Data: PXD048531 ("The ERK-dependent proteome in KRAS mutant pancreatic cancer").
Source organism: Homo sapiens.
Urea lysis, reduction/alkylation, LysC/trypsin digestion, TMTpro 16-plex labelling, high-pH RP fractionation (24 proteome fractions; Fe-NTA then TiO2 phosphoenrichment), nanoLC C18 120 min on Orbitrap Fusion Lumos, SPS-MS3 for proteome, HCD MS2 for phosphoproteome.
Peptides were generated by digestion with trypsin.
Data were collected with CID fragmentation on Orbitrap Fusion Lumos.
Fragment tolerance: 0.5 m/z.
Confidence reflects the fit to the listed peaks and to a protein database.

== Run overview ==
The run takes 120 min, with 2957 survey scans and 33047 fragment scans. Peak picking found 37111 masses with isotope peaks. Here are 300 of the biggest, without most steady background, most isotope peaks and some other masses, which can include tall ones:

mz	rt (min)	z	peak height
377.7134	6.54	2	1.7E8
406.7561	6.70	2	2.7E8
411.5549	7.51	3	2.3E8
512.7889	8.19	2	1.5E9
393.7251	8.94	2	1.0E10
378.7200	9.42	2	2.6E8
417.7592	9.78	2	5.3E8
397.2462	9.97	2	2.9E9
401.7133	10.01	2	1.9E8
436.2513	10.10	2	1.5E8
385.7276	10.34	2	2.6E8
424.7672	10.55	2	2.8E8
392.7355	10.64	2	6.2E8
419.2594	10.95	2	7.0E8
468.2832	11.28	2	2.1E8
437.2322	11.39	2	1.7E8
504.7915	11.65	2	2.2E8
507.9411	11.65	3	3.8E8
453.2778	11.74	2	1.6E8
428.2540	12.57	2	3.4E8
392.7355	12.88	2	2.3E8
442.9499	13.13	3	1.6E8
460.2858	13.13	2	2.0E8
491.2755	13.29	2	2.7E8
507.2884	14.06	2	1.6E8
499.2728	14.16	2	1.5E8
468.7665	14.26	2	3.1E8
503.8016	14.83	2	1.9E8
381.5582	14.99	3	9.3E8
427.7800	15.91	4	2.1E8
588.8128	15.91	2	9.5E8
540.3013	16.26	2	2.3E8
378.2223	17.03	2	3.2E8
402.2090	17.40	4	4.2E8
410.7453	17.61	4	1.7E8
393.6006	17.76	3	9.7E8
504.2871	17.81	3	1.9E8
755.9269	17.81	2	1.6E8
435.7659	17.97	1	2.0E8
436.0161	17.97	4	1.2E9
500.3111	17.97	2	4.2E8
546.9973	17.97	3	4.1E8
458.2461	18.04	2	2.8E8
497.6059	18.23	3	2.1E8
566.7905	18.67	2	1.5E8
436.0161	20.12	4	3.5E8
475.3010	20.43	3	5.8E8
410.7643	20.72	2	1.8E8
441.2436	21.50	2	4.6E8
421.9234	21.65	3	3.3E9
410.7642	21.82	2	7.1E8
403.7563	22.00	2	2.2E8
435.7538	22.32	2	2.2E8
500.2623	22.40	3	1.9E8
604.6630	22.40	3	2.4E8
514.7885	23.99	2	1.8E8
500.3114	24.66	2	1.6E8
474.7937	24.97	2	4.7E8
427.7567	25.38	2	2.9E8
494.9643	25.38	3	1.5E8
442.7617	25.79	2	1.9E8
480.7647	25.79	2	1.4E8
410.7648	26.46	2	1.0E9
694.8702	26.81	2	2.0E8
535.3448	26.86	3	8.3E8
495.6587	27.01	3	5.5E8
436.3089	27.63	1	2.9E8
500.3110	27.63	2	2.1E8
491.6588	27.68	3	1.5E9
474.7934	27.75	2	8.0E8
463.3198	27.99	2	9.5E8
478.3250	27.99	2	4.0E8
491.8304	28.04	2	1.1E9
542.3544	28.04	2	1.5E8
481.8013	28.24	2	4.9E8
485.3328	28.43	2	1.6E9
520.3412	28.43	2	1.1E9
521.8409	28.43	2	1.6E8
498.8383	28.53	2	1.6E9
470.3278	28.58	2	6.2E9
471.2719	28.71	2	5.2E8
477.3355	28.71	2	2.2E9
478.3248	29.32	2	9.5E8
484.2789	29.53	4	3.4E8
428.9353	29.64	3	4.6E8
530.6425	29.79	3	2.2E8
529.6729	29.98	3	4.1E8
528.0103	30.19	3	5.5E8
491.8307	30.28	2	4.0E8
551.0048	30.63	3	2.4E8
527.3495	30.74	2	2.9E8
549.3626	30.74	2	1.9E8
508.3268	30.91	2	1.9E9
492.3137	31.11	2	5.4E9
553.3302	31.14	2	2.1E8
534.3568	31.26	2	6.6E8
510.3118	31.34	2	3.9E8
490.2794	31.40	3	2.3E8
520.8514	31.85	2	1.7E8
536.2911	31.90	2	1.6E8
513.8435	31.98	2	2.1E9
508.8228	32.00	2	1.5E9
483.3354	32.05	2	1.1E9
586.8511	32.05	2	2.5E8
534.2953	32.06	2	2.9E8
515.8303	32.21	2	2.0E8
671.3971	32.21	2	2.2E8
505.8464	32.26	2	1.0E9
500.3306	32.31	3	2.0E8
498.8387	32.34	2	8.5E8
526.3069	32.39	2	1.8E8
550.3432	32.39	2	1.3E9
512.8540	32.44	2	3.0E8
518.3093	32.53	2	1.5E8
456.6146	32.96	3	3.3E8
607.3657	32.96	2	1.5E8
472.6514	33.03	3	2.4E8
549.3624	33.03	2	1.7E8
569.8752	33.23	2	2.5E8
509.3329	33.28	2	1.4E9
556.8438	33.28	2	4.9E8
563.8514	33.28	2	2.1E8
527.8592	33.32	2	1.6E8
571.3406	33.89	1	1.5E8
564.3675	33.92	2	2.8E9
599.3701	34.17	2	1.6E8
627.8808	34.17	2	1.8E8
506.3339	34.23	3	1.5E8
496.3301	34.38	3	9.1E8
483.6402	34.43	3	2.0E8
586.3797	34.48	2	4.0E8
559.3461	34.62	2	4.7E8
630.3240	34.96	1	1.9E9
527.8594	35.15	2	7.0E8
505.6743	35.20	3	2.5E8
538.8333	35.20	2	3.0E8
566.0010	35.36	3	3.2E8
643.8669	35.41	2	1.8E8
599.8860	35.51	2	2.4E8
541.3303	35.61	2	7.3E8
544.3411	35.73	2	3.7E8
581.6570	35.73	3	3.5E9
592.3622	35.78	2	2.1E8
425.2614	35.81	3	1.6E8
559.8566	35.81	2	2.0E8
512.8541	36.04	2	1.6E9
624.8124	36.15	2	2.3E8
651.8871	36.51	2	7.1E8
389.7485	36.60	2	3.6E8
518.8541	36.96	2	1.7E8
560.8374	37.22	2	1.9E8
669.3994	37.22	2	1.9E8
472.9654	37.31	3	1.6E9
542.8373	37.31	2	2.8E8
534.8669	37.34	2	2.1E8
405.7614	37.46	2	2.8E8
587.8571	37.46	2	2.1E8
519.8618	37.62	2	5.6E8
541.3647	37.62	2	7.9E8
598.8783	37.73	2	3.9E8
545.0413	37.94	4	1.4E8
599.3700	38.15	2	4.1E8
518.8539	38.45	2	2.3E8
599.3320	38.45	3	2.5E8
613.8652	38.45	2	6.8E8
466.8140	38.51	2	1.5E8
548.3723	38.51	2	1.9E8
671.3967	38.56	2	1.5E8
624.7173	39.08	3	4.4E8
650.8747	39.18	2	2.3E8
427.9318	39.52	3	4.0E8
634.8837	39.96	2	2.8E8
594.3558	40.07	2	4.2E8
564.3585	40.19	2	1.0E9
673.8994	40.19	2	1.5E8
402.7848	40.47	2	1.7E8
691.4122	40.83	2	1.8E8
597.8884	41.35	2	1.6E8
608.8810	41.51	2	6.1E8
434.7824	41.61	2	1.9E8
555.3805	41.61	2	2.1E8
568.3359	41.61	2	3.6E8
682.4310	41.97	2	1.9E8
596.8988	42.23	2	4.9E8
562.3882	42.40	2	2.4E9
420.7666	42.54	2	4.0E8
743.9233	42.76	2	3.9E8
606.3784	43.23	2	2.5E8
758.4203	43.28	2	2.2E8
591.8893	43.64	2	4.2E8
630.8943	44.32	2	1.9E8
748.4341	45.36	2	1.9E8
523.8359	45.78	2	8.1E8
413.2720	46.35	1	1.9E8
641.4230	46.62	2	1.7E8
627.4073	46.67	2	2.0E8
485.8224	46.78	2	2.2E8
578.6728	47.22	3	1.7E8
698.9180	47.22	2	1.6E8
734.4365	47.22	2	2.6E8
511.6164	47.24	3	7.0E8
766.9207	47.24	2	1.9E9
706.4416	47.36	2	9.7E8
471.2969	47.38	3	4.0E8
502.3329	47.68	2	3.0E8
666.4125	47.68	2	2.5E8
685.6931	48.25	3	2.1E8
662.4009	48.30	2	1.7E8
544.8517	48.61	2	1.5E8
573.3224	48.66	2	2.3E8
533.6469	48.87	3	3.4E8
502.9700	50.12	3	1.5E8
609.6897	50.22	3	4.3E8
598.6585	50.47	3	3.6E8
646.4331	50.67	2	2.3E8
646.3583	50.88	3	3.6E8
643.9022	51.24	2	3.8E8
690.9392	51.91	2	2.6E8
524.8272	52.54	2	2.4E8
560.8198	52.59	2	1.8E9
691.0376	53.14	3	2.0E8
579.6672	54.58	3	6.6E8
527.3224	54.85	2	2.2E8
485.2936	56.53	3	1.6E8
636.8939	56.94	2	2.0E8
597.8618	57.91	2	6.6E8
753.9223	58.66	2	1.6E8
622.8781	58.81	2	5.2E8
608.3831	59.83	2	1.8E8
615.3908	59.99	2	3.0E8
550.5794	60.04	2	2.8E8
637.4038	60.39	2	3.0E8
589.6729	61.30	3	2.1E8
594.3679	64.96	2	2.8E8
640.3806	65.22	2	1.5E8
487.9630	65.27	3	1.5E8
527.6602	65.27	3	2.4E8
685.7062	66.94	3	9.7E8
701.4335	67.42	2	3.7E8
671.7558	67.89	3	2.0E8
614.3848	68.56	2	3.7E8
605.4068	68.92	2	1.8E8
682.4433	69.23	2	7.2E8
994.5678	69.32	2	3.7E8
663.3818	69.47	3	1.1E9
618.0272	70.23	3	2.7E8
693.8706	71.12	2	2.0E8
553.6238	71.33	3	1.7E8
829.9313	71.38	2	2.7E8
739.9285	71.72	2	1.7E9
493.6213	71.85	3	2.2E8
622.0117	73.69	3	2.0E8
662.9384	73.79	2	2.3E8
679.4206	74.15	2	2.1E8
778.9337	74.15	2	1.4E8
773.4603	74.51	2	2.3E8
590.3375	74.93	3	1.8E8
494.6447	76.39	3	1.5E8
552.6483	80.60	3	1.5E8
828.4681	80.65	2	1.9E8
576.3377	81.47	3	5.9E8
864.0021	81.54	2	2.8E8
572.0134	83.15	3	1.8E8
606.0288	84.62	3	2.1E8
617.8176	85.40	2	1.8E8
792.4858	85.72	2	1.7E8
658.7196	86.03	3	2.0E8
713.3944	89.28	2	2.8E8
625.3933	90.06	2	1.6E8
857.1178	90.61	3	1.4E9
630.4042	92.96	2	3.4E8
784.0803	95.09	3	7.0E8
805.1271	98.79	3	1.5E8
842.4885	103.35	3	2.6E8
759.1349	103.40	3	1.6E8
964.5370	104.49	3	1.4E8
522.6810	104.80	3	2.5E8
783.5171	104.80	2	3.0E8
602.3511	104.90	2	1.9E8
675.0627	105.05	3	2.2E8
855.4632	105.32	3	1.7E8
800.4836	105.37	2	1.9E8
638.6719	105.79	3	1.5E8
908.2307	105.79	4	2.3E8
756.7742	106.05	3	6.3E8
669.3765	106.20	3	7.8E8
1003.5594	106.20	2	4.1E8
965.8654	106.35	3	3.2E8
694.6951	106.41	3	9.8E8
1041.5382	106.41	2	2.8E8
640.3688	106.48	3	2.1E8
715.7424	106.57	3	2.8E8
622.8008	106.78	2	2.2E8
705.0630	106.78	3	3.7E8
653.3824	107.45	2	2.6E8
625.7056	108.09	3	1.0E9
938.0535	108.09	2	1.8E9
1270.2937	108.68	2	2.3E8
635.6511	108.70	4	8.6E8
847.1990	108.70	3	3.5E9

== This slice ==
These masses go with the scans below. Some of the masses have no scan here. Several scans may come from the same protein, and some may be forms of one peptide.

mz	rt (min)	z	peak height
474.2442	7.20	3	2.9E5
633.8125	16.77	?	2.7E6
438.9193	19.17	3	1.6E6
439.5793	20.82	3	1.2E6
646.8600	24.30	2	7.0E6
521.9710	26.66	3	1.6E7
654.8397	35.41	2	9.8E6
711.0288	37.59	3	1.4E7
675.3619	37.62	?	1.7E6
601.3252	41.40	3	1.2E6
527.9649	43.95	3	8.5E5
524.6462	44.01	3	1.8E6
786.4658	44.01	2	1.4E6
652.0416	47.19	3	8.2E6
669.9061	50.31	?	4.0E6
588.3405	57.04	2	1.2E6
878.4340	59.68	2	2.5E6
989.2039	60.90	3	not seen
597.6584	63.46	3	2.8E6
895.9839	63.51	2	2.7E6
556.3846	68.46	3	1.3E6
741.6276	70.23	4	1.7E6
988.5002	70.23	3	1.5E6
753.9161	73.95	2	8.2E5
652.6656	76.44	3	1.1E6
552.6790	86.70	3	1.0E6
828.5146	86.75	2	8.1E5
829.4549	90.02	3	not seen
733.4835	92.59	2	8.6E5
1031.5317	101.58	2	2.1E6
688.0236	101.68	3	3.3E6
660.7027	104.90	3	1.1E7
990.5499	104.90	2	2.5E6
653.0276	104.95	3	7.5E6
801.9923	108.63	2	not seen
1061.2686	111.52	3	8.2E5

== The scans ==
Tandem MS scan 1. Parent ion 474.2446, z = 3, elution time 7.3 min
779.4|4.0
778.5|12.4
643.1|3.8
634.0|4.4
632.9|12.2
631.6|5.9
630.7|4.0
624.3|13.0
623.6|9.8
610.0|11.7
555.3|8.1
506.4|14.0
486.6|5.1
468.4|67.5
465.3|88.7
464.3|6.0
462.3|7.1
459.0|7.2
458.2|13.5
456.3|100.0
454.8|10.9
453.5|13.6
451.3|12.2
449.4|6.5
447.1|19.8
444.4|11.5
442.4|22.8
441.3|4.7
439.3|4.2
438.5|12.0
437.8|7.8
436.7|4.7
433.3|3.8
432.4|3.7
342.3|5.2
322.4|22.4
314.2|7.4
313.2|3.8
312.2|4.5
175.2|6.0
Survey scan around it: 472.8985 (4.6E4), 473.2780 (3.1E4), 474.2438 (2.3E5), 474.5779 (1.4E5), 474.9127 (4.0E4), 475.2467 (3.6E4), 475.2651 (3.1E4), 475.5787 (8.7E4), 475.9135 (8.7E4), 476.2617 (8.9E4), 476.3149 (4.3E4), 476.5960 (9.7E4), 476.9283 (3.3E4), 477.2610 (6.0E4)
Putative peptide: (tmtpro)-LC(cam)AEHGHHR - 98%
Source protein: Vacuolar protein sorting-associated protein 18 homolog (VPS18, Q9P253)
Ions assigned:
ion	m/z
y1	175.2
y2	312.2
y5 2+	322.4
b5 2+	458.2
precursor-H2O 3+	468.4
y4	506.4
b7 2+	555.3
b8 2+	624.3
b4	778.5
b4 iso1	779.4

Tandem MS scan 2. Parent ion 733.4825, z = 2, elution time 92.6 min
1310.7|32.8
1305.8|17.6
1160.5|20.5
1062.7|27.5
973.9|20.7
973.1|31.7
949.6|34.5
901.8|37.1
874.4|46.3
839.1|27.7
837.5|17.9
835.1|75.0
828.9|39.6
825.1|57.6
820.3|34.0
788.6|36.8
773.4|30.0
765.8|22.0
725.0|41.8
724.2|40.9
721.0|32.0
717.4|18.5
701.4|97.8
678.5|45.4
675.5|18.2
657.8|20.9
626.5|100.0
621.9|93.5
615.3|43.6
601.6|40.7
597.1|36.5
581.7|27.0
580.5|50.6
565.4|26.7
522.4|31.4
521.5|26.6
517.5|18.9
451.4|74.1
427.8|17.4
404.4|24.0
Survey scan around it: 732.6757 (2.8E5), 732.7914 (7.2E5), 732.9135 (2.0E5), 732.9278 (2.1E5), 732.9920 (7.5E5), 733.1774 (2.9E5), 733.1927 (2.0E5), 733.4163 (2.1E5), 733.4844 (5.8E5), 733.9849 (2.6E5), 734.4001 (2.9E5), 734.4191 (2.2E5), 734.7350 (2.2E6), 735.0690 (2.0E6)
Putative peptide: (tmtpro)-VLSAIINK(tmtpro) - 99%
Source protein: Intron Large complex component GCFC2 (GCFC2, P16383)
Ions assigned:
ion	m/z
b1	404.4
y1	451.4
b2	517.5
y2	565.4
b4	675.5
y3	678.5
b5	788.6
b6	901.8
y6	949.6
y7	1062.7

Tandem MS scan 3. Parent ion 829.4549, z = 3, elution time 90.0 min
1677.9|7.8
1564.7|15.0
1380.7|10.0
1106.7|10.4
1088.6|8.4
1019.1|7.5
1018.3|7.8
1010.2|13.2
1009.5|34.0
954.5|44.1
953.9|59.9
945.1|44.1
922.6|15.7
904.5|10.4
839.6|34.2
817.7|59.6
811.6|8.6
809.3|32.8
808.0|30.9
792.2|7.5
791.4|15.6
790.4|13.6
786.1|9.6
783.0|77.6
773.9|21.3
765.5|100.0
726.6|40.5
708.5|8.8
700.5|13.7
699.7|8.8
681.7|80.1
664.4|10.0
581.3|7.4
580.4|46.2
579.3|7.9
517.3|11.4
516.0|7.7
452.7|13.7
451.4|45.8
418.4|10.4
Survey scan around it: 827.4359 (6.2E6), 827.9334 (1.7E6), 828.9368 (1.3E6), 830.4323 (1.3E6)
Putative peptide: (tmtpro)-EQLDSSN(deam)STIAILQTEK(tmtpro) - 80%
Source protein: General vesicular transport factor p115 (USO1, O60763), if the peptide is right
Ions assigned:
ion	m/z
y1	451.4
y2	580.4
y2 iso1	581.3
y3-NH3	664.4
y3 or b10-H2O 2+	681.7
b11 2+	726.6
b12-H2O 2+	773.9
b12 2+	783.0
b4	790.4
y4-H2O	791.4
y4-H2O iso1	792.2
y4	809.3
b13 2+	839.6
y5-H2O	904.5
y5	922.6
b15-H2O 2+	945.1
b15 2+	953.9
b16-H2O 2+	1009.5
y16-H2O 2+	1018.3
y7-H2O	1088.6
y7	1106.7
b10	1380.7
b12	1564.7
b13	1677.9

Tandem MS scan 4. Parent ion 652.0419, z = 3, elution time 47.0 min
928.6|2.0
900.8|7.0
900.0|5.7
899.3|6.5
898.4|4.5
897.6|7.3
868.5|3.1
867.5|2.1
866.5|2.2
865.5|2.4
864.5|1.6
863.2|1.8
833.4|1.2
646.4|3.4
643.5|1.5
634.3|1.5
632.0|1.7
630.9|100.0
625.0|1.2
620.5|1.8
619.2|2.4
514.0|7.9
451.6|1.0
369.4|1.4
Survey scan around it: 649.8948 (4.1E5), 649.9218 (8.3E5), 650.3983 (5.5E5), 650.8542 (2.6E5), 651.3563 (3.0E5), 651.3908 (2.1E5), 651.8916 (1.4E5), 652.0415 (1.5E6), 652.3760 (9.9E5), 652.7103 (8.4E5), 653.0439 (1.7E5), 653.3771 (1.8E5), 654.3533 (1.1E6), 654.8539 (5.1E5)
Putative peptide: (tmtpro)-K(tmtpro)C(cam)EPIVM(ox)TVPR - 90%
Source protein: Coronin-1B (CORO1B, Q9BR76)
Ions assigned:
ion	m/z
b3 2+	514.0
b2	897.6
b2 iso1	898.4
y8	928.6

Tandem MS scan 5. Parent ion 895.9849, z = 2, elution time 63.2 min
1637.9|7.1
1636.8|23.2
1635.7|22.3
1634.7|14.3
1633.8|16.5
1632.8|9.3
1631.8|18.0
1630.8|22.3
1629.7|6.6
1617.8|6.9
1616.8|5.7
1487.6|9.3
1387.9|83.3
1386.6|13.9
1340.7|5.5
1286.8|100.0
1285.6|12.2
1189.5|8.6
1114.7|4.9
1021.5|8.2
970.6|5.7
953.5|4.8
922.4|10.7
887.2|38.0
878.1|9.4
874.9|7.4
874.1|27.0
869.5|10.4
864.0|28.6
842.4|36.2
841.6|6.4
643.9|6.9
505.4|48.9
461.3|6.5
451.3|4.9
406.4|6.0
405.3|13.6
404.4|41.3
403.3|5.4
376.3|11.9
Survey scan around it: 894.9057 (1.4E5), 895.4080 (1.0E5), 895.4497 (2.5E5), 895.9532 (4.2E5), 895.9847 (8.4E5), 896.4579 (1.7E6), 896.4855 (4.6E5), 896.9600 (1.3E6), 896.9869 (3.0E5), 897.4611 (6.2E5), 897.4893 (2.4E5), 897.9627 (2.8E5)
Putative peptide: (tmtpro)-VTPPAVTGSPEFER - 99%
Source protein: Microsomal glutathione S-transferase 2 (MGST2, Q99735)
Ions assigned:
ion	m/z
a1	376.3
b1	404.4
b1 iso1	405.3
y3	451.3
b2	505.4
y12 2+	643.9
a6	841.6
b6	869.5
precursor-H2O 2+	887.2
y8	922.4
b7-NH3	953.5
b7	970.6
y9	1021.5
b9	1114.7
y11	1189.5
y12	1286.8
b11	1340.7
y13	1387.9
b12	1487.6
b13	1616.8
b13 iso1	1617.8

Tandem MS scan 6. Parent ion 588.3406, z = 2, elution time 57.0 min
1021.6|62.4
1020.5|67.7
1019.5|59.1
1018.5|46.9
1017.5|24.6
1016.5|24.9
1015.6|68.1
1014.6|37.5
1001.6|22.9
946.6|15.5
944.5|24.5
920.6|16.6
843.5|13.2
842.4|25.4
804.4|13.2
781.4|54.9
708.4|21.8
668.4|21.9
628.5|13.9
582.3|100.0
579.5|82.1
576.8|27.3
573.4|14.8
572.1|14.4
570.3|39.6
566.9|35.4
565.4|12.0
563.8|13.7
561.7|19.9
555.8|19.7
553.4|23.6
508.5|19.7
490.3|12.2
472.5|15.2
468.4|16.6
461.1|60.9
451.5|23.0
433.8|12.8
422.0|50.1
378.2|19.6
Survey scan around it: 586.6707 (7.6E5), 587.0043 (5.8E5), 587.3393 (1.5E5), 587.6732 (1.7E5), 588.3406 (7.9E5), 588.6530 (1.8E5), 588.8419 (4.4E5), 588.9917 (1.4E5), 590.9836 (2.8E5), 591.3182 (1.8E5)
Putative peptide: (tmtpro)-YSIIYGR - 98%
Source protein: NGFI-A-binding protein 2 (NAB2, Q15742)
Ions assigned:
ion	m/z
y3-NH3	378.2
b1	468.4
y4-H2O	490.3
precursor-H2O 2+	579.5
b3	668.4
y6	708.4
b4	781.4
b5	944.5
b6	1001.6

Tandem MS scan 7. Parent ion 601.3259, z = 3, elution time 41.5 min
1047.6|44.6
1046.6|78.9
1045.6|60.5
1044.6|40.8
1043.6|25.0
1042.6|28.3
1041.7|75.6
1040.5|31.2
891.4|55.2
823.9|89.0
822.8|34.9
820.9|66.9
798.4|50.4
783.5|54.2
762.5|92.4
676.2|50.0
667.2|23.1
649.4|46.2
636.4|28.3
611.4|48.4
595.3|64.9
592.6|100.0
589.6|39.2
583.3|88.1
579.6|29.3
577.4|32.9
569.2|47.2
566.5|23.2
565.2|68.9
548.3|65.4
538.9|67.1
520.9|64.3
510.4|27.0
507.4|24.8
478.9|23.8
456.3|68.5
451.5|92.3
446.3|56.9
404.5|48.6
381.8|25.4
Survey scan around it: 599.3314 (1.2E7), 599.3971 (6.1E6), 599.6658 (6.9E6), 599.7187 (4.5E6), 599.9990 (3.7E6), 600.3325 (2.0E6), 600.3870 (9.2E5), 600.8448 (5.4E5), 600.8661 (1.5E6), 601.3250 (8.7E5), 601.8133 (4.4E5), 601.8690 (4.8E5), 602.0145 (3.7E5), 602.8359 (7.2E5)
Putative peptide: (tmtpro)-SSAVIEQGDC(cam)K(tmtpro) - 99%
Source protein: PH-interacting protein (PHIP, Q8WWQ0)
Ions assigned:
ion	m/z
b5 2+	381.8
b6 2+	446.3
y1 or a2	451.5
y5 2+	456.3
b7 2+	510.4
y6 2+	520.9
b8 2+	538.9
y7 2+	577.4
precursor-H2O 3+	595.3
y2	611.4
b4	649.4
b10-H2O 2+	667.2
b10 2+	676.2
b5	762.5
y4	783.5
b6	891.4
y6	1040.5

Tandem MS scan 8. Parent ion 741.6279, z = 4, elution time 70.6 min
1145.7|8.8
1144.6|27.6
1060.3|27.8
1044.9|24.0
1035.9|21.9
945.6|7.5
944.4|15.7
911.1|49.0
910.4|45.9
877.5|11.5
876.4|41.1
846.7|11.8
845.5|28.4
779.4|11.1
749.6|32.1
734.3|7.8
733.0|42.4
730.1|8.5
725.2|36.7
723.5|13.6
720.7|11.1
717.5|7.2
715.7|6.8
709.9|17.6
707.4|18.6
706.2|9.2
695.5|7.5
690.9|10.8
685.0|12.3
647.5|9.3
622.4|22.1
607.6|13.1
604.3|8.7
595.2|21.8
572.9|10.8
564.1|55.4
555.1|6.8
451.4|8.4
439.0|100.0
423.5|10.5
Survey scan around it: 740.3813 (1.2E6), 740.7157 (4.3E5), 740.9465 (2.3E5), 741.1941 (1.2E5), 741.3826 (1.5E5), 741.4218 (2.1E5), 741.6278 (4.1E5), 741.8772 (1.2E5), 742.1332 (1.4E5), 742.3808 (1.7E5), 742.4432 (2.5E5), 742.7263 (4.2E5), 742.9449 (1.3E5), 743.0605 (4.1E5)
Putative peptide: (tmtpro)-ATLGPTPTTPPQPPDPSQPPPGPM(ox)QH - 90%
Source protein: E3 ubiquitin-protein ligase PPP1R11 (PPP1R11, O60927)
Ions assigned:
ion	m/z
y8 2+	439.0
b4	647.5
y14 2+	749.6
y7	779.4
b6	845.5
y8	876.4
y8 iso1	877.5
y17 2+	910.4
b18 2+	1044.9
y20 2+	1060.3
b9	1144.6
b9 iso1	1145.7

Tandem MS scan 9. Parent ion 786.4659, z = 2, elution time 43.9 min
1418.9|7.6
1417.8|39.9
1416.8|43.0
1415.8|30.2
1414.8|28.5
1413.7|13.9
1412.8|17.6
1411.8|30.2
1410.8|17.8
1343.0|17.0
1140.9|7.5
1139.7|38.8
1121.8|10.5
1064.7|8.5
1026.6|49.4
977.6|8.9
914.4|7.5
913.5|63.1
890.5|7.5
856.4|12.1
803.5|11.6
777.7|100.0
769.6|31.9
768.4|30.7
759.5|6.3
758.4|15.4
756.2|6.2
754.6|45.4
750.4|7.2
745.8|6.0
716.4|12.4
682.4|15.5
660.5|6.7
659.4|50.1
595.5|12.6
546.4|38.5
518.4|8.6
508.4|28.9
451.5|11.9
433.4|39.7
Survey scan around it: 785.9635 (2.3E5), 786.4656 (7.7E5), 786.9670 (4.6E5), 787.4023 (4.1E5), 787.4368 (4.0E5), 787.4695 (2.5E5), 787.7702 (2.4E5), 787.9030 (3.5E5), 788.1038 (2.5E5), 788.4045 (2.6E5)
Putative peptide: (tmtpro)-QILGSSSSGK(tmtpro) - 99%
Source protein: Putative pre-mRNA-splicing factor ATP-dependent RNA helicase DHX32 (DHX32, Q7L7V1)
Ions assigned:
ion	m/z
b1 or y1-H2O	433.4
y1	451.5
y2	508.4
a2	518.4
b2	546.4
y3	595.5
b3	659.4
b3 iso1	660.5
y4	682.4
b4	716.4
y5	769.6
precursor-H2O 2+	777.7
b5	803.5
y6	856.4
b6	890.5
y7	913.5
y7 iso1	914.4
b7	977.6
y8	1026.6
b8	1064.7
b9 or y9-H2O	1121.8
y9	1139.7

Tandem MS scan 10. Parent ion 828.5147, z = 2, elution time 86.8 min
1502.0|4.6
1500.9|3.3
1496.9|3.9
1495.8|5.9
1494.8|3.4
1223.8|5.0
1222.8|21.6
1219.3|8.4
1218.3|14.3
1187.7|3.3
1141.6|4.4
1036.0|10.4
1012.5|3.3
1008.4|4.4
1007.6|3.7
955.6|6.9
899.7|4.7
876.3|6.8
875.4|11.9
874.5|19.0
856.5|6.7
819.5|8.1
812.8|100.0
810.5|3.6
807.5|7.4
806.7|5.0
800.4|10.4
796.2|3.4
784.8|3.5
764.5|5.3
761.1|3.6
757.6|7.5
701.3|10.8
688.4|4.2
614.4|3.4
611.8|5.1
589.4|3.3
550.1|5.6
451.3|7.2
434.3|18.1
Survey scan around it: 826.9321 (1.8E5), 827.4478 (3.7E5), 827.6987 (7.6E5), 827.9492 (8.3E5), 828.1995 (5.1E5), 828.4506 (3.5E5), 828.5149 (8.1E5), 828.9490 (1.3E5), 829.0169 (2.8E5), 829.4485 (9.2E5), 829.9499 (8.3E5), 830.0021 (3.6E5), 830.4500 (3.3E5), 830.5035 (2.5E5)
Putative peptide: (tmtpro)-EPILVVSYK(tmtpro) - 99%
Source protein: Pseudouridylate synthase RPUSD2 (RPUSD2, Q8IZ73)
Ions assigned:
ion	m/z
b1	434.3
y1	451.3
y8 2+	611.8
y2	614.4
y3	701.3
b4	757.6
y4	800.4
precursor-H2O 2+	819.5
b5	856.5
y5	899.7
b6	955.6
y6	1012.5
b8-H2O	1187.7
y8	1222.8
y8 iso1	1223.8

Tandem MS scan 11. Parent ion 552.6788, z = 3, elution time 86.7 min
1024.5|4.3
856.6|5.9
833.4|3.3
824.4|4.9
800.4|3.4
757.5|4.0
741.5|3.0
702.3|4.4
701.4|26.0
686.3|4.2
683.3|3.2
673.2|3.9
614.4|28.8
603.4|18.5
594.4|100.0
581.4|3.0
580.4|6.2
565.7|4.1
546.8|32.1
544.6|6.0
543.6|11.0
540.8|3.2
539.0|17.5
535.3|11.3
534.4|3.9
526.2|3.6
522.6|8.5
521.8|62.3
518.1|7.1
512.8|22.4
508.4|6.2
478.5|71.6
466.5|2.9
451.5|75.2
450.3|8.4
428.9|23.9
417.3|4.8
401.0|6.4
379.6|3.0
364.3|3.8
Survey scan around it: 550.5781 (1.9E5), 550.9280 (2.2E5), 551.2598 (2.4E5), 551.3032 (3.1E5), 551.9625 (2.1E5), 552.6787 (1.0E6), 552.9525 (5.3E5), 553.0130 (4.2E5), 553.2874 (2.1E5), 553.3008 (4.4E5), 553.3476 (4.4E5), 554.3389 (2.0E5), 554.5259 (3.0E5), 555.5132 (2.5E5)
The same neutral mass as scan 10, in a different charge state and at about the same time. Shared peaks include that scan's b4, b5, y1, y2, y3 and y4.
Putative peptide: (tmtpro)-EPILVVSYK(tmtpro) - 99%
Source protein: Pseudouridylate synthase RPUSD2 (RPUSD2, Q8IZ73)
Ions assigned:
ion	m/z
y4 2+	401.0
b5 2+	428.9
y5 2+	450.3
y1	451.5
b6 2+	478.5
b7-H2O 2+	512.8
b7 2+	521.8
precursor-H2O 3+	546.8
b8-H2O 2+	594.4
y2	614.4
y3	701.4
y3 iso1	702.3
b4	757.5
y4	800.4
b5	856.6

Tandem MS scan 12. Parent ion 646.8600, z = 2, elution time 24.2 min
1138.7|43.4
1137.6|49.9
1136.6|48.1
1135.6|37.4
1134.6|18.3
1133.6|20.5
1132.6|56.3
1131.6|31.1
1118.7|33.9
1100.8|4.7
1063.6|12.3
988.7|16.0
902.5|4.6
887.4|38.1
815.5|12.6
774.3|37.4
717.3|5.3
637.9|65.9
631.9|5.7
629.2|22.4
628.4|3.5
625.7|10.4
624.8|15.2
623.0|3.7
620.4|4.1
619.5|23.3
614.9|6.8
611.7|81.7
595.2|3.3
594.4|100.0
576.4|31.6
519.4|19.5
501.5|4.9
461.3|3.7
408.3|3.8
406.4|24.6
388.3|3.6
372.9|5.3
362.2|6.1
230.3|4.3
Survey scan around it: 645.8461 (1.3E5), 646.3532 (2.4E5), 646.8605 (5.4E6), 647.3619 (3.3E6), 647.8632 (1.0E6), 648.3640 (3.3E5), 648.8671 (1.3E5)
Putative peptide: (tmtpro)-TLGAPASSER - 99%
Source protein: RNA polymerase II subunit A C-terminal domain phosphatase (CTDP1, Q9Y5B0)
Ions assigned:
ion	m/z
b1	406.4
y4-NH3	461.3
b2-H2O	501.5
b2	519.4
b3	576.4
a4	619.5
y6-H2O	628.4
precursor-H2O 2+	637.9
y7	717.3
y8	774.3
b6	815.5
y9	887.4
b7	902.5
b9-H2O	1100.8
b9	1118.7

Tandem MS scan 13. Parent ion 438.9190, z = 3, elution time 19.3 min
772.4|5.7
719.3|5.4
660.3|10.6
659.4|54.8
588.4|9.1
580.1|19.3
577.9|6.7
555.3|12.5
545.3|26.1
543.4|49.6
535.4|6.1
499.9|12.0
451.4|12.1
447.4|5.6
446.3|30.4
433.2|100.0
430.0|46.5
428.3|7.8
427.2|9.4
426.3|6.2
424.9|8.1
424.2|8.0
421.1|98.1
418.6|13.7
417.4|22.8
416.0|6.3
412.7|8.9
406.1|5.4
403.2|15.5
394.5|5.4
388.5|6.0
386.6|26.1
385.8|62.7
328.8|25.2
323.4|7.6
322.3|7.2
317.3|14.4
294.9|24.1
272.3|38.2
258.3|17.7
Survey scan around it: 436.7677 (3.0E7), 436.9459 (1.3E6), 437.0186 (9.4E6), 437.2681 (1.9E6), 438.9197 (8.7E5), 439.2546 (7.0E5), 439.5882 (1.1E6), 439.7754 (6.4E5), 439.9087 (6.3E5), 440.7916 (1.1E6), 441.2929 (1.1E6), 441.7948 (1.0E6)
Putative peptide: (tmtpro)-THLNVEAAR - 99%
Source protein: Krueppel-like factor 10 (KLF10, Q13118)
Ions assigned:
ion	m/z
b2 2+	272.3
y3	317.3
b3 2+	328.8
b4 2+	385.8
b5-H2O 2+	426.3
precursor-H2O 3+	433.2
y4	446.3
y4 iso1	447.4
b6 2+	499.9
b7 2+	535.4
b2	543.4
y5	545.3
y6	659.4
y6 iso1	660.3
y7	772.4

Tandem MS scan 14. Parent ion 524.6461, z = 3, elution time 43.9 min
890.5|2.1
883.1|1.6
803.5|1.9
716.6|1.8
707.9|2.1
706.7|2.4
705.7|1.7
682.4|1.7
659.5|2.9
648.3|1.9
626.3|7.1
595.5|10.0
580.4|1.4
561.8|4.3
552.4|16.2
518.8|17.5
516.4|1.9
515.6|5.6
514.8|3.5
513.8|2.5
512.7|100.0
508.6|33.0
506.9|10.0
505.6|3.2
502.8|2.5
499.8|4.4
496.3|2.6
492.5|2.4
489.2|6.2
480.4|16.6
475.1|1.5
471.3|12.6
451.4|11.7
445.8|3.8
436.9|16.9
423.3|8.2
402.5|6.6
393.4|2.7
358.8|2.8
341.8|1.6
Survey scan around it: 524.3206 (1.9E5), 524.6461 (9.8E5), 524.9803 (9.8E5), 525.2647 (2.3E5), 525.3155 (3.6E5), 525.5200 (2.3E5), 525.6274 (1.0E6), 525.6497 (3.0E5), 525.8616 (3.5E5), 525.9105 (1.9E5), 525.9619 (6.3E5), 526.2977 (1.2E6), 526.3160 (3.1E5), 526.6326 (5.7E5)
Same neutral mass as scan 9, at another charge and at about the same time. Recurring here: scan 9's b3, b6, y1, y2 and y3.
Putative peptide: (tmtpro)-QILGSSSSGK(tmtpro) - 99%
Source protein: Putative pre-mRNA-splicing factor ATP-dependent RNA helicase DHX32 (DHX32, Q7L7V1)
Ions assigned:
ion	m/z
b5-H2O 2+	393.4
b5 2+	402.5
b6-H2O 2+	436.9
b6 2+	445.8
y1	451.4
b7-H2O 2+	480.4
y2	508.6
precursor-H2O 3+	518.8
b9-H2O 2+	552.4
y3	595.5
b3	659.5
b6	890.5

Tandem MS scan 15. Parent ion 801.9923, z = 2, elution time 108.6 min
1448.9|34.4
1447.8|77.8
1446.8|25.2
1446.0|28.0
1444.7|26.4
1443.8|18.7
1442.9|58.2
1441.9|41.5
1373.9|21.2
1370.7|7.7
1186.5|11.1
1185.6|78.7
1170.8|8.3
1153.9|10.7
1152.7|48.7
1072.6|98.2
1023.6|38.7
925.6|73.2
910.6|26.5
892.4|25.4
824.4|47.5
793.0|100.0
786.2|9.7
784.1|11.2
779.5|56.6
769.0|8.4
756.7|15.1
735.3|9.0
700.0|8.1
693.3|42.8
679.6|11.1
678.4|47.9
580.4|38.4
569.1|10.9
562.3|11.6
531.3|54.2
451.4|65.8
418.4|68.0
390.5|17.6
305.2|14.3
Putative peptide: (tmtpro)-LLFTMLEK(tmtpro) - 99%
Source protein: Condensin complex subunit 1 (NCAPD2, Q15021)
Ions assigned:
ion	m/z
a1	390.5
b1	418.4
y1	451.4
b2	531.3
y2-H2O	562.3
y2	580.4
b3	678.4
b3 iso1	679.6
y3	693.3
b4	779.5
precursor-H2O 2+	793.0
y4	824.4
b5-H2O	892.4
b5	910.6
y5	925.6
b6	1023.6
y6	1072.6
b7	1152.7
b7 iso1	1153.9
y7	1185.6
y7 iso1	1186.5

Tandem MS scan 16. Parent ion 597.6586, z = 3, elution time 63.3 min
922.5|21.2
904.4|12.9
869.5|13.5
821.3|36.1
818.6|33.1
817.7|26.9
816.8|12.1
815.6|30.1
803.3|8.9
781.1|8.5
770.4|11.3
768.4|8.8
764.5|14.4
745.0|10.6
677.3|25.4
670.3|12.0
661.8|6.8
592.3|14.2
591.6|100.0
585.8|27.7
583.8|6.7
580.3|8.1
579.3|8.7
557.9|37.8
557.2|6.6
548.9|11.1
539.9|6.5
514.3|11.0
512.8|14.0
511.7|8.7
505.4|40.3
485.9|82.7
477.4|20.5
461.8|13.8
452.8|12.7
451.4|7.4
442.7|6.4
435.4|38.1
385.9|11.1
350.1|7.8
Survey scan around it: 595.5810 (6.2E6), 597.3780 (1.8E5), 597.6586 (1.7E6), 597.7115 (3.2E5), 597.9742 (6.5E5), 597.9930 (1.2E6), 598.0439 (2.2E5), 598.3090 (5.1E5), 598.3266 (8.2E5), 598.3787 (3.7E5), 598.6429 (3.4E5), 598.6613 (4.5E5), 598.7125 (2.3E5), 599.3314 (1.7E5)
The same neutral mass as scan 5, at another charge and at about the same time. Recurring here: that scan's b2, b6, y3 and y8.
Putative peptide: (tmtpro)-VTPPAVTGSPEFER - 99%
Source protein: Microsomal glutathione S-transferase 2 (MGST2, Q99735)
Ions assigned:
ion	m/z
b6 2+	435.4
y3	451.4
y8-H2O 2+	452.8
y8 2+	461.8
b7 2+	485.9
b2	505.4
y9 2+	511.7
b8 2+	514.3
b9-H2O 2+	548.9
b9 2+	557.9
precursor-H2O 3+	591.6
b11-H2O 2+	661.8
y5	677.3
y6	764.5
b5	770.4
y7	821.3
b6	869.5
y8	922.5

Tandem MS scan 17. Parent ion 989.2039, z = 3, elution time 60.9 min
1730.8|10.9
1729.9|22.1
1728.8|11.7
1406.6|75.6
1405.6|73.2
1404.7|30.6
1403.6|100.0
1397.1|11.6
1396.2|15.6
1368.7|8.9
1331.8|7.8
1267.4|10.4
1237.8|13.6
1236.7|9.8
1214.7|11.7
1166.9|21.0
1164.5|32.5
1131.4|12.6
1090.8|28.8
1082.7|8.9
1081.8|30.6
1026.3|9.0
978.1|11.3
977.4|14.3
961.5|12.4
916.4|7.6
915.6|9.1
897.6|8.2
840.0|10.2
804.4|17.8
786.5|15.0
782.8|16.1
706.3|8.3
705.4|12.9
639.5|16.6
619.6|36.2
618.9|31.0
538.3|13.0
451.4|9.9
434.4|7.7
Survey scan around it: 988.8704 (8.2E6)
Putative peptide: no peptide assigned

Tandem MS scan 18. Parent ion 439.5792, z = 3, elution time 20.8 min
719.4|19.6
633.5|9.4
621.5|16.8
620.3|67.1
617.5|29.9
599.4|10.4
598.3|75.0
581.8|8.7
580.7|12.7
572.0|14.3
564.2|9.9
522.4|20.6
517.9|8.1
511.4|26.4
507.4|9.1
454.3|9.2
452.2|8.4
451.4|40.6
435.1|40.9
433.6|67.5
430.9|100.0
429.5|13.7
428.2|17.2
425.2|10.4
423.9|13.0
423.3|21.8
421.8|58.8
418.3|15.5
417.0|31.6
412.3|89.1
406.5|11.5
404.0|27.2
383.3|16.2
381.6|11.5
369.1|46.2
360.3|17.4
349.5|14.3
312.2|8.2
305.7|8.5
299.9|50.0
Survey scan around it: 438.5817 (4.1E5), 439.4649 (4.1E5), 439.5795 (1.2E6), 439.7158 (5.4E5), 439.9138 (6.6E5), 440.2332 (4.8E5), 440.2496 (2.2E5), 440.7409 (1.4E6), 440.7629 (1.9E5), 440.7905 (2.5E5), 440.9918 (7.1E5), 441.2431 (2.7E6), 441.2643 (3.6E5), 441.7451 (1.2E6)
Putative peptide: (tmtpro)-DSLVSGAAHR - 99%
Source protein: Huntingtin-interacting protein 1 (HIP1, O00291)
Ions assigned:
ion	m/z
y6 2+	299.9
y2	312.2
y7 2+	349.5
y3	383.3
b5 2+	404.0
precursor-H2O 3+	433.6
y4	454.3
y5	511.4
b9 2+	572.0
y6	598.3
y6 iso1	599.4
b3	620.3
b3 iso1	621.5
b4	719.4

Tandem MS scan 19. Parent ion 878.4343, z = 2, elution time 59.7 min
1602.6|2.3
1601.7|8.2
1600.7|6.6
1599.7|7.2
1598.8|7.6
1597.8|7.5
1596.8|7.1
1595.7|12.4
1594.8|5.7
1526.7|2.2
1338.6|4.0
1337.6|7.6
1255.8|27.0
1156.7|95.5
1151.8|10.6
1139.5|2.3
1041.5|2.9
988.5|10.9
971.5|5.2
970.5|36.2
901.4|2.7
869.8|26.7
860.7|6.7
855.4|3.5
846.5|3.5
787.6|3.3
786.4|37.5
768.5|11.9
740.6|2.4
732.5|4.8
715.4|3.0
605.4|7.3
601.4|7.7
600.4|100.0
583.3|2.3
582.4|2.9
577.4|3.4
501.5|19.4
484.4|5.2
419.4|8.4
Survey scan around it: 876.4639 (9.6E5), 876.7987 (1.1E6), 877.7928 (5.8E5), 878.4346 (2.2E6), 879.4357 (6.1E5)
Putative peptide: (tmtpro)-NWYSDADVPASAR - 99%
Source protein: Alkaline phosphatase, placental type (ALPP, P05187) (or a close relative)
Ions assigned:
ion	m/z
b1	419.4
y5-NH3	484.4
y5	501.5
a2	577.4
y6-H2O	582.4
y6	600.4
y6 iso1	601.4
b2	605.4
y7	715.4
a3	740.6
b3	768.5
y8	786.4
y8 iso1	787.6
b4	855.4
precursor-H2O 2+	869.8
y9	901.4
b5	970.5
y10	988.5
b6	1041.5
b7-NH3	1139.5
y11	1151.8
b7	1156.7
b8	1255.8
y12	1337.6
y12 iso1	1338.6

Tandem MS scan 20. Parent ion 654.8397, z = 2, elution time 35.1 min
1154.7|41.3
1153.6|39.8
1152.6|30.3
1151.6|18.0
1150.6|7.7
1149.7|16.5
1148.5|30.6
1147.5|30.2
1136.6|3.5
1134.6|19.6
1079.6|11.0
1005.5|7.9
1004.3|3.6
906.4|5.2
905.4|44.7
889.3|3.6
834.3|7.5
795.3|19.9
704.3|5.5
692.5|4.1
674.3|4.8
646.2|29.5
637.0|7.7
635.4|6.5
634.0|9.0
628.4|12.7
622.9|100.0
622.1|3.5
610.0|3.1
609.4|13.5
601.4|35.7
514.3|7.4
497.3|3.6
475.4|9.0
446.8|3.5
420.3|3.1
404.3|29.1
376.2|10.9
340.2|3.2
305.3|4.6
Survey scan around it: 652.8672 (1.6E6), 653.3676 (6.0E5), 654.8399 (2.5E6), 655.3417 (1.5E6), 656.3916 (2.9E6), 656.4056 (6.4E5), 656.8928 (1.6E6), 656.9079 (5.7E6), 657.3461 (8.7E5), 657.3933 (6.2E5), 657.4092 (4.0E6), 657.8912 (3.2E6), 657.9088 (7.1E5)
Putative peptide: (tmtpro)-VAC(cam)C(cam)PLER - 99%
Source protein: Condensin complex subunit 1 (NCAPD2, Q15021)
Ions assigned:
ion	m/z
a1	376.2
b1	404.3
b2	475.4
y4-NH3	497.3
y4	514.3
b3	635.4
y5	674.3
b4	795.3
y6	834.3
y7	905.4
y7 iso1	906.4
b6	1005.5
b7	1134.6

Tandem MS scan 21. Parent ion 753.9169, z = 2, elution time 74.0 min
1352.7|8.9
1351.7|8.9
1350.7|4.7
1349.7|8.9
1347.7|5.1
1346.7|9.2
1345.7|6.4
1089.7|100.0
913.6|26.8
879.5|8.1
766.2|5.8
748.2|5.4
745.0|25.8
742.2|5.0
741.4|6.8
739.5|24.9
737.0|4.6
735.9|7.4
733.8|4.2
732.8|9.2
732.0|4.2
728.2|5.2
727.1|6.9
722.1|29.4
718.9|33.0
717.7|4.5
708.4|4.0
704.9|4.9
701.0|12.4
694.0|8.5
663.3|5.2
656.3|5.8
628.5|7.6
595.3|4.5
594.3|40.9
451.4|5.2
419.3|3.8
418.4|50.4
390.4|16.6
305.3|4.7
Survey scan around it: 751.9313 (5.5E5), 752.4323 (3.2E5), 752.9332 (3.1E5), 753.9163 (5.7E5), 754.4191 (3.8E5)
Putative peptide: (tmtpro)-LPILGDAC(cam)STR - 90%
Source protein: WD repeat-containing protein 19 (WDR19, Q8NEZ3)
Ions assigned:
ion	m/z
a1	390.4
b1	418.4
b1 iso1	419.3
y5	594.3
y5 iso1	595.3
b3	628.5
b4	741.4
precursor-H2O 2+	745.0
y7-H2O	748.2
y7	766.2
y8	879.5
b6	913.6
y10	1089.7

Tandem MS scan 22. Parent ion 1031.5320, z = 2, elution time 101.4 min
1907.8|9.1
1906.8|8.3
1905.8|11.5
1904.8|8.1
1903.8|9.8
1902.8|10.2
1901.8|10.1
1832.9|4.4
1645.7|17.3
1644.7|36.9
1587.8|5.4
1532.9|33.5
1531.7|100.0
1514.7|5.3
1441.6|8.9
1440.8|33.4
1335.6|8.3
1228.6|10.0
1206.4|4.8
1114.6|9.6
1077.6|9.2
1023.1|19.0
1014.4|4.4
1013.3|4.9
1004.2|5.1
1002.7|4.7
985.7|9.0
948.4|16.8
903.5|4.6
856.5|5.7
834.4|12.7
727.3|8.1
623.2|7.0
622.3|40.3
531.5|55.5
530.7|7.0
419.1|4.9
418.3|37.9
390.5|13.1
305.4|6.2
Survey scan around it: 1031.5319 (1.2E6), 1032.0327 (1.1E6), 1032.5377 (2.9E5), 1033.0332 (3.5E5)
Putative peptide: (tmtpro)-IIPVEEENPDFWNR - 99%
Source protein: Alkaline phosphatase, placental type (ALPP, P05187) (or a close relative)
Ions assigned:
ion	m/z
a1	390.5
b1	418.3
b1 iso1	419.1
b2	531.5
y4	622.3
y4 iso1	623.2
b4	727.3
y6	834.4
b5	856.5
y7	948.4
b6	985.7
y8	1077.6
b7	1114.6
y9	1206.4
b8	1228.6
y10	1335.6
b10	1440.8
b10 iso1	1441.6
y12-NH3	1514.7
y12	1531.7
y12 iso1	1532.9
b11	1587.8
y13	1644.7
y13 iso1	1645.7

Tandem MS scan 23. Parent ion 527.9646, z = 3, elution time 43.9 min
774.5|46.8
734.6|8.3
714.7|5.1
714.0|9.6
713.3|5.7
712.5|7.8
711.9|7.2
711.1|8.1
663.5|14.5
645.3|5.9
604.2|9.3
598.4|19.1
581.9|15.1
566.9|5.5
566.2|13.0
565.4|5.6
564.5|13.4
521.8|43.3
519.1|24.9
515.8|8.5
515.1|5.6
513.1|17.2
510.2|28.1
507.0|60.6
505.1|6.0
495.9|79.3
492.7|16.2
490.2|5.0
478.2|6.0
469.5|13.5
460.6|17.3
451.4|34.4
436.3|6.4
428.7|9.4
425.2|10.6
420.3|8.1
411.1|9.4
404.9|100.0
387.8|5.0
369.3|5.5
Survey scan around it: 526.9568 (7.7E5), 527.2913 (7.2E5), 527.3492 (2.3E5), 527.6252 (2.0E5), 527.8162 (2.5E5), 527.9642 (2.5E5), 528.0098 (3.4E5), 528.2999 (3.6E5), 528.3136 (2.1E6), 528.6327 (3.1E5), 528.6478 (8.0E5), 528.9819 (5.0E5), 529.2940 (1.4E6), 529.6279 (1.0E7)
Putative peptide: (tmtpro)-DPQEPIM(ox)K(tmtpro) - 99%
Source protein: Delta-1-pyrroline-5-carboxylate dehydrogenase, mitochondrial (ALDH4A1, P30038)
Ions assigned:
ion	m/z
b4 2+	387.8
y4 2+	404.9
b1	420.3
b5 2+	436.3
y1	451.4
y5 2+	469.5
b7 2+	566.2
y7 2+	581.9
y2	598.4
b3	645.3
b4	774.5

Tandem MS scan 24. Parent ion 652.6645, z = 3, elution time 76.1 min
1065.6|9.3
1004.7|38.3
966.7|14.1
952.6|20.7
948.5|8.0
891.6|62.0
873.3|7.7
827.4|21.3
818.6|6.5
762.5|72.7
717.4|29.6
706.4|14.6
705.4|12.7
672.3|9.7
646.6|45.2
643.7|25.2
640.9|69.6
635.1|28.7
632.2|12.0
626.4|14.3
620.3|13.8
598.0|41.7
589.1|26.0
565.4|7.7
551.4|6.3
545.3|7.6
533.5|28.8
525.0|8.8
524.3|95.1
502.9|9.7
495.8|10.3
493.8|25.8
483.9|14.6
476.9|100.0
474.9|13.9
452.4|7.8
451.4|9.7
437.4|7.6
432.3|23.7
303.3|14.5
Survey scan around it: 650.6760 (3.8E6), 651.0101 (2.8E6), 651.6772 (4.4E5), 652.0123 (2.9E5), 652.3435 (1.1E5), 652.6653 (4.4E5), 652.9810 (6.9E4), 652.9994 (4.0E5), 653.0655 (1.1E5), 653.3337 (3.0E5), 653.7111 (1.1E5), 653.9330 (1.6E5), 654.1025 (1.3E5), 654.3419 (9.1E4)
Putative peptide: (tmtpro)-FLQDGTVEGC(cam)LEQR - 99%
Source protein: C2 domain-containing protein 5 (C2CD5, Q86YS7)
Ions assigned:
ion	m/z
y2	303.3
y3	432.3
y7-H2O 2+	437.4
b6 2+	483.9
y8 2+	495.8
b7-H2O 2+	524.3
b7 2+	533.5
y4	545.3
b2	565.4
b8-H2O 2+	589.1
b8 2+	598.0
b9 2+	626.4
y11 2+	632.2
y5	705.4
b10 2+	706.4
y6	762.5
b12-H2O 2+	818.6
b12 2+	827.4
b13 2+ or y7	891.6
b6-H2O	948.5
b6	966.7
b7	1065.6

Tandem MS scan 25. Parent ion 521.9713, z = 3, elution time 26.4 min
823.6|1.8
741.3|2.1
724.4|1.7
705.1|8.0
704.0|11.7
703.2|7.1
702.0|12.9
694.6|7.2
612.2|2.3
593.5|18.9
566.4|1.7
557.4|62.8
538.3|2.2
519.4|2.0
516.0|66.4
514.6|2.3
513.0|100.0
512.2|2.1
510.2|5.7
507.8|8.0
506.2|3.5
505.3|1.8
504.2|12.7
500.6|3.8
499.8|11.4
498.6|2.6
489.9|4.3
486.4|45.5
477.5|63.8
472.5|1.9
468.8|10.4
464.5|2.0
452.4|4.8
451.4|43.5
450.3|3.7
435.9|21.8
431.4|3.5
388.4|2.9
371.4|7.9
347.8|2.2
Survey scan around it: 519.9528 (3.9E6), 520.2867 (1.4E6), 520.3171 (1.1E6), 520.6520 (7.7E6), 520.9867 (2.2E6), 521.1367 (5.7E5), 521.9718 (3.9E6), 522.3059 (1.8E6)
Putative peptide: (tmtpro)-HGLEETAAK(tmtpro) - 95%
Source protein: Estradiol 17-beta-dehydrogenase 11 (HSD17B11, Q8NBQ5)
Ions assigned:
ion	m/z
y4 2+	347.8
b4 2+	371.4
b5 2+	435.9
y1	451.4
y1 iso1	452.4
b6 2+	486.4
b7-H2O 2+	513.0
precursor-H2O 3+	516.0
b8 2+	557.4
y3	593.5
y4	694.6
y5	823.6

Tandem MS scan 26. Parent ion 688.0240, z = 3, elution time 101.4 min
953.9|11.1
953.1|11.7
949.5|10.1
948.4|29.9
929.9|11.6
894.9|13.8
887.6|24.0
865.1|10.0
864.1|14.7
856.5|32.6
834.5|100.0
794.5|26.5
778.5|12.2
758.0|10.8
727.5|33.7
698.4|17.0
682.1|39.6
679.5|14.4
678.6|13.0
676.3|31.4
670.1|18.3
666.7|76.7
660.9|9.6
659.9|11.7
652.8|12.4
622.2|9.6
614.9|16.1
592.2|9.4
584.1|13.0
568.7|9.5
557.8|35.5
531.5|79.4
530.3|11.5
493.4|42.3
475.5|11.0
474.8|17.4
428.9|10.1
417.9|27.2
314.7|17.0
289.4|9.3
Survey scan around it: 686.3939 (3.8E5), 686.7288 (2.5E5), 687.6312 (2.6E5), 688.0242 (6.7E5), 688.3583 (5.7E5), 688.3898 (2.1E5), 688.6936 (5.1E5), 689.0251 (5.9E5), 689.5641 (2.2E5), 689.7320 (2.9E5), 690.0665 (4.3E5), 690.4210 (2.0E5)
The same neutral mass as scan 22, at another charge and at about the same time. The peaks in common include scan 22's b2, b4, b5, y4, y6 and y7.
Putative peptide: (tmtpro)-IIPVEEENPDFWNR - 99%
Source protein: Alkaline phosphatase, placental type (ALPP, P05187) (or a close relative)
Ions assigned:
ion	m/z
y2	289.4
y7 2+	474.8
b6 2+	493.4
b2	531.5
b7 2+	557.8
b8 2+	614.9
y4	622.2
precursor-H2O 3+	682.1
b4	727.5
b11 2+	794.5
y6	834.5
b5	856.5
b12 2+	887.6
y7	948.4
y7 iso1	949.5

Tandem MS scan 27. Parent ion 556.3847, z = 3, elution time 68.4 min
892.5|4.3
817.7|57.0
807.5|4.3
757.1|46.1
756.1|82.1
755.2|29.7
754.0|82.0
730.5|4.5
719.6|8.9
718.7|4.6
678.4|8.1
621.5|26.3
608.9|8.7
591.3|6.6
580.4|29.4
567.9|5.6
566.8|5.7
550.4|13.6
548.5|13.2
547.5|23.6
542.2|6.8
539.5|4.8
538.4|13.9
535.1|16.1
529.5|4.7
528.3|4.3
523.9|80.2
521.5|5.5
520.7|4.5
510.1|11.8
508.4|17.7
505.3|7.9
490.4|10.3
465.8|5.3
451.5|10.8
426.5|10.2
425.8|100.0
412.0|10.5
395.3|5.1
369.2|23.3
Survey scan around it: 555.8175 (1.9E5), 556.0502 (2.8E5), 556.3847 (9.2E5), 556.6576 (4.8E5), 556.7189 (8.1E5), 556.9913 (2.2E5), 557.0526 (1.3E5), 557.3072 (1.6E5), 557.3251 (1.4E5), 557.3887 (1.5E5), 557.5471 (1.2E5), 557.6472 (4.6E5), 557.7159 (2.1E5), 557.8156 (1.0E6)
Putative peptide: (tmtpro)-K(tmtpro)IPVLGK(tmtpro) - 98%
Source protein: WD repeat-containing protein 19 (WDR19, Q8NEZ3)
Ions assigned:
ion	m/z
b1 2+	369.2
b2 2+	425.8
y1	451.5
y2-H2O	490.4
y2	508.4
b4 2+	523.9
b5 2+	580.4
b6 2+	608.9
y3	621.5
y5	817.7

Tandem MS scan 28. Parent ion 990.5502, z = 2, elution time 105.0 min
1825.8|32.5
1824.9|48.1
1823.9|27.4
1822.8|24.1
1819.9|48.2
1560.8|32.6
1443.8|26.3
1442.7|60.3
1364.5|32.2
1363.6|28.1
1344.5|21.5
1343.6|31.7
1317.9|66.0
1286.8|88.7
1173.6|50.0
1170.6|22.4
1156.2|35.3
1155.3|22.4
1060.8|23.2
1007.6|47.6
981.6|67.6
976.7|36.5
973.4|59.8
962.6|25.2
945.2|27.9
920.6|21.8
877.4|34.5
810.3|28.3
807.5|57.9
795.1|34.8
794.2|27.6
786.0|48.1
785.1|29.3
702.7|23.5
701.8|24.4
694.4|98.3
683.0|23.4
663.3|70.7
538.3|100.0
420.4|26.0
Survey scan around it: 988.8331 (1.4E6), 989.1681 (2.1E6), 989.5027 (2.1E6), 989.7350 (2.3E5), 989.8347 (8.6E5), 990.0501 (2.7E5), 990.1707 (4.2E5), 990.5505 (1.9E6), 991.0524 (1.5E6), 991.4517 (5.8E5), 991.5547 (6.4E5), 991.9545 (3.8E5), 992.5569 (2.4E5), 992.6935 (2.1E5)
Putative peptide: (tmtpro)-DQDFYSLLGVSK(tmtpro) - 99%
Source protein: DnaJ homolog subfamily C member 10 (DNAJC10, Q8IXB1)
Ions assigned:
ion	m/z
y2	538.3
b3	663.3
y4	694.4
y5	807.5
b4	810.3
y6	920.6
b5	973.4
precursor-H2O 2+	981.6
y7	1007.6
y8	1170.6
b7	1173.6
b8	1286.8
y9	1317.9
b9	1343.6
b9 iso1	1344.5
b10	1442.7
b10 iso1	1443.8
y11	1560.8

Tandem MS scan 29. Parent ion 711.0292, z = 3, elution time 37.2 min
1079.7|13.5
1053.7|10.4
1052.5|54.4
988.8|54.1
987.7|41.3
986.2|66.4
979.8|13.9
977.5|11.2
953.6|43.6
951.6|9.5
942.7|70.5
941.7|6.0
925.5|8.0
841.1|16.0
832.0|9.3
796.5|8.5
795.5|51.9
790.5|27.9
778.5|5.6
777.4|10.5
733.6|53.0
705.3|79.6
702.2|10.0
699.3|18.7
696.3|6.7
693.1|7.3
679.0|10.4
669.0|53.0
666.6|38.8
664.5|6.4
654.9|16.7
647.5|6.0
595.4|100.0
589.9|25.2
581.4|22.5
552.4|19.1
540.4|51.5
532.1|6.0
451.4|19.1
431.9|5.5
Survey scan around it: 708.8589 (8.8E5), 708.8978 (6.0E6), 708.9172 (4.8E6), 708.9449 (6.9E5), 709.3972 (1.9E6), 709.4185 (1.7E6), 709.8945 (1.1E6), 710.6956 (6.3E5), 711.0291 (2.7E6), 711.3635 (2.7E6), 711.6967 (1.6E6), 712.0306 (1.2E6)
Putative peptide: (tmtpro)-GSNTC(cam)EVHFENTK(tmtpro) - 99%
Source protein: Complex I assembly factor ACAD9, mitochondrial (ACAD9, Q9H845)
Ions assigned:
ion	m/z
y1	451.4
y6 2+	540.4
y2	552.4
y7 2+	589.9
b8 2+	595.4
b4-NH3	647.5
b4	664.5
y3	666.6
b9 2+	669.0
precursor-H2O 3+	705.3
b10 2+	733.6
y4-H2O	777.4
b11 2+	790.5
y4	795.5
y4 iso1	796.5
b12-H2O 2+	832.0
b12 2+	841.1
y5	942.7
b6	953.6
b7	1052.5
b7 iso1	1053.7
y6	1079.7

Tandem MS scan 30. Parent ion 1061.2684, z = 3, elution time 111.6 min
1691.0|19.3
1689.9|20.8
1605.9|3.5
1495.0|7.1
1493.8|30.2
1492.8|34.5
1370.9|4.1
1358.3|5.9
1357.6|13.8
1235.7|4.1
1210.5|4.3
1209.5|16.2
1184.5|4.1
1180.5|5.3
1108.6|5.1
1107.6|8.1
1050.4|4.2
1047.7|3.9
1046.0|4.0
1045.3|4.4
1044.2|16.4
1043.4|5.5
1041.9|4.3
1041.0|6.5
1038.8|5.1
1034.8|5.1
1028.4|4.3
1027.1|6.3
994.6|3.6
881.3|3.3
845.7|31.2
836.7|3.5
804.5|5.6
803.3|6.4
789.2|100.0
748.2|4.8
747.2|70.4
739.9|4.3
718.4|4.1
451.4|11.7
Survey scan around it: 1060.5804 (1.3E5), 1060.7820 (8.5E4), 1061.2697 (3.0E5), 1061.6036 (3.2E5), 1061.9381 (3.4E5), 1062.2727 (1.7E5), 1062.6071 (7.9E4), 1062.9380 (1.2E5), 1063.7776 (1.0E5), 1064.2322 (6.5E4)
Putative peptide: (tmtpro)-DQVAYLIQQNVIPPFC(cam)NLLTVK(tmtpro) - 90%
Source protein: Importin subunit alpha-3 (KPNA4, O00629)
Ions assigned:
ion	m/z
y1	451.4
b4	718.4
y10 2+	747.2
b11 2+	789.2
y11 2+	803.3
b12 2+	845.7
b5	881.3
b6	994.6
b7	1107.6
b7 iso1	1108.6
b18 2+	1209.5
b8	1235.7
b21-H2O 2+	1357.6
y10	1492.8
y10 iso1	1493.8
y11	1605.9
b12	1689.9
b12 iso1	1691.0

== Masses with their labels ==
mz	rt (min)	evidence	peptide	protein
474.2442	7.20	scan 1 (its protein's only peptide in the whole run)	(tmtpro)-LC(cam)AEHGHHR	VPS18 (rests on one peptide)
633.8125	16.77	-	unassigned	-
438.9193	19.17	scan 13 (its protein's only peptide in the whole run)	(tmtpro)-THLNVEAAR	KLF10 (rests on one peptide)
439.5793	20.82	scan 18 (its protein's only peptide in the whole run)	(tmtpro)-DSLVSGAAHR	HIP1 (rests on one peptide)
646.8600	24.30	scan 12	(tmtpro)-TLGAPASSER	CTDP1
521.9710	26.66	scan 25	(tmtpro)-HGLEETAAK(tmtpro)	HSD17B11
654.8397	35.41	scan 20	(tmtpro)-VAC(cam)C(cam)PLER	NCAPD2
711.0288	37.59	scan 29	(tmtpro)-GSNTC(cam)EVHFENTK(tmtpro)	ACAD9
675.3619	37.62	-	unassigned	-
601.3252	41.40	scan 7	(tmtpro)-SSAVIEQGDC(cam)K(tmtpro)	PHIP
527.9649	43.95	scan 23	(tmtpro)-DPQEPIM(ox)K(tmtpro)	ALDH4A1
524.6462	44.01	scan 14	(tmtpro)-QILGSSSSGK(tmtpro)	DHX32
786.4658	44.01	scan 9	(tmtpro)-QILGSSSSGK(tmtpro)	DHX32
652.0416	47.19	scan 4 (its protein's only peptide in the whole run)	(tmtpro)-K(tmtpro)C(cam)EPIVM(ox)TVPR	CORO1B (rests on one peptide)
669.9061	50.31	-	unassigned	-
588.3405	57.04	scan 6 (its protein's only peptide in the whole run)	(tmtpro)-YSIIYGR	NAB2 (rests on one peptide)
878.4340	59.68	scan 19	(tmtpro)-NWYSDADVPASAR	ALPP (or a close relative)
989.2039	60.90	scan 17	unassigned	-
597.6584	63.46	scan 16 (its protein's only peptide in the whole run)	(tmtpro)-VTPPAVTGSPEFER	MGST2 (rests on one peptide)
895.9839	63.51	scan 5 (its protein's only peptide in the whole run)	(tmtpro)-VTPPAVTGSPEFER	MGST2 (rests on one peptide)
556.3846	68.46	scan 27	(tmtpro)-K(tmtpro)IPVLGK(tmtpro)	WDR19
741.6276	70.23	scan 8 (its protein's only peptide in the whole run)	(tmtpro)-ATLGPTPTTPPQPPDPSQPPPGPM(ox)QH	PPP1R11 (rests on one peptide)
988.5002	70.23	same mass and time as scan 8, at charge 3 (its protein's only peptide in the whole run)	(tmtpro)-ATLGPTPTTPPQPPDPSQPPPGPM(ox)QH	PPP1R11 (rests on one peptide)
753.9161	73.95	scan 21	(tmtpro)-LPILGDAC(cam)STR	WDR19
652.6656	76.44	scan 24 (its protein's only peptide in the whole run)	(tmtpro)-FLQDGTVEGC(cam)LEQR	C2CD5 (rests on one peptide)
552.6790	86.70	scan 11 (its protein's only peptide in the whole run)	(tmtpro)-EPILVVSYK(tmtpro)	RPUSD2 (rests on one peptide)
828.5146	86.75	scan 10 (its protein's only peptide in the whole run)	(tmtpro)-EPILVVSYK(tmtpro)	RPUSD2 (rests on one peptide)
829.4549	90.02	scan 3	(tmtpro)-EQLDSSN(deam)STIAILQTEK(tmtpro) (uncertain)	USO1, if the peptide is right
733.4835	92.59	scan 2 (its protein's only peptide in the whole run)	(tmtpro)-VLSAIINK(tmtpro)	GCFC2 (rests on one peptide)
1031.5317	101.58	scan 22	(tmtpro)-IIPVEEENPDFWNR	ALPP (or a close relative)
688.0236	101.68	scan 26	(tmtpro)-IIPVEEENPDFWNR	ALPP (or a close relative)
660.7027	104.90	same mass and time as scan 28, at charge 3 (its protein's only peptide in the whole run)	(tmtpro)-DQDFYSLLGVSK(tmtpro)	DNAJC10 (rests on one peptide)
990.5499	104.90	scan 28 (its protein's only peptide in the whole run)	(tmtpro)-DQDFYSLLGVSK(tmtpro)	DNAJC10 (rests on one peptide)
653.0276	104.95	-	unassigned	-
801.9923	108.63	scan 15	(tmtpro)-LLFTMLEK(tmtpro)	NCAPD2
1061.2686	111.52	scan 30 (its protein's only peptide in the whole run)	(tmtpro)-DQVAYLIQQNVIPPFC(cam)NLLTVK(tmtpro)	KPNA4 (rests on one peptide)

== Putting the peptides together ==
- Scans 15 and 20: 2 peptides of Condensin complex subunit 1 (NCAPD2, Q15021). These scans cover residues 764-771 and 1058-1065 of its 1401 residues.
- Scans 19, 22 and 26: 2 peptides of Alkaline phosphatase, placental type (ALPP, P05187). These scans cover residues 23-36 and 189-201 of its 535 residues. Each could also come from a close relative.
- Scans 21 and 27: 2 peptides of WD repeat-containing protein 19 (WDR19, Q8NEZ3). These scans cover residues 131-137 and 350-360 of its 1342 residues.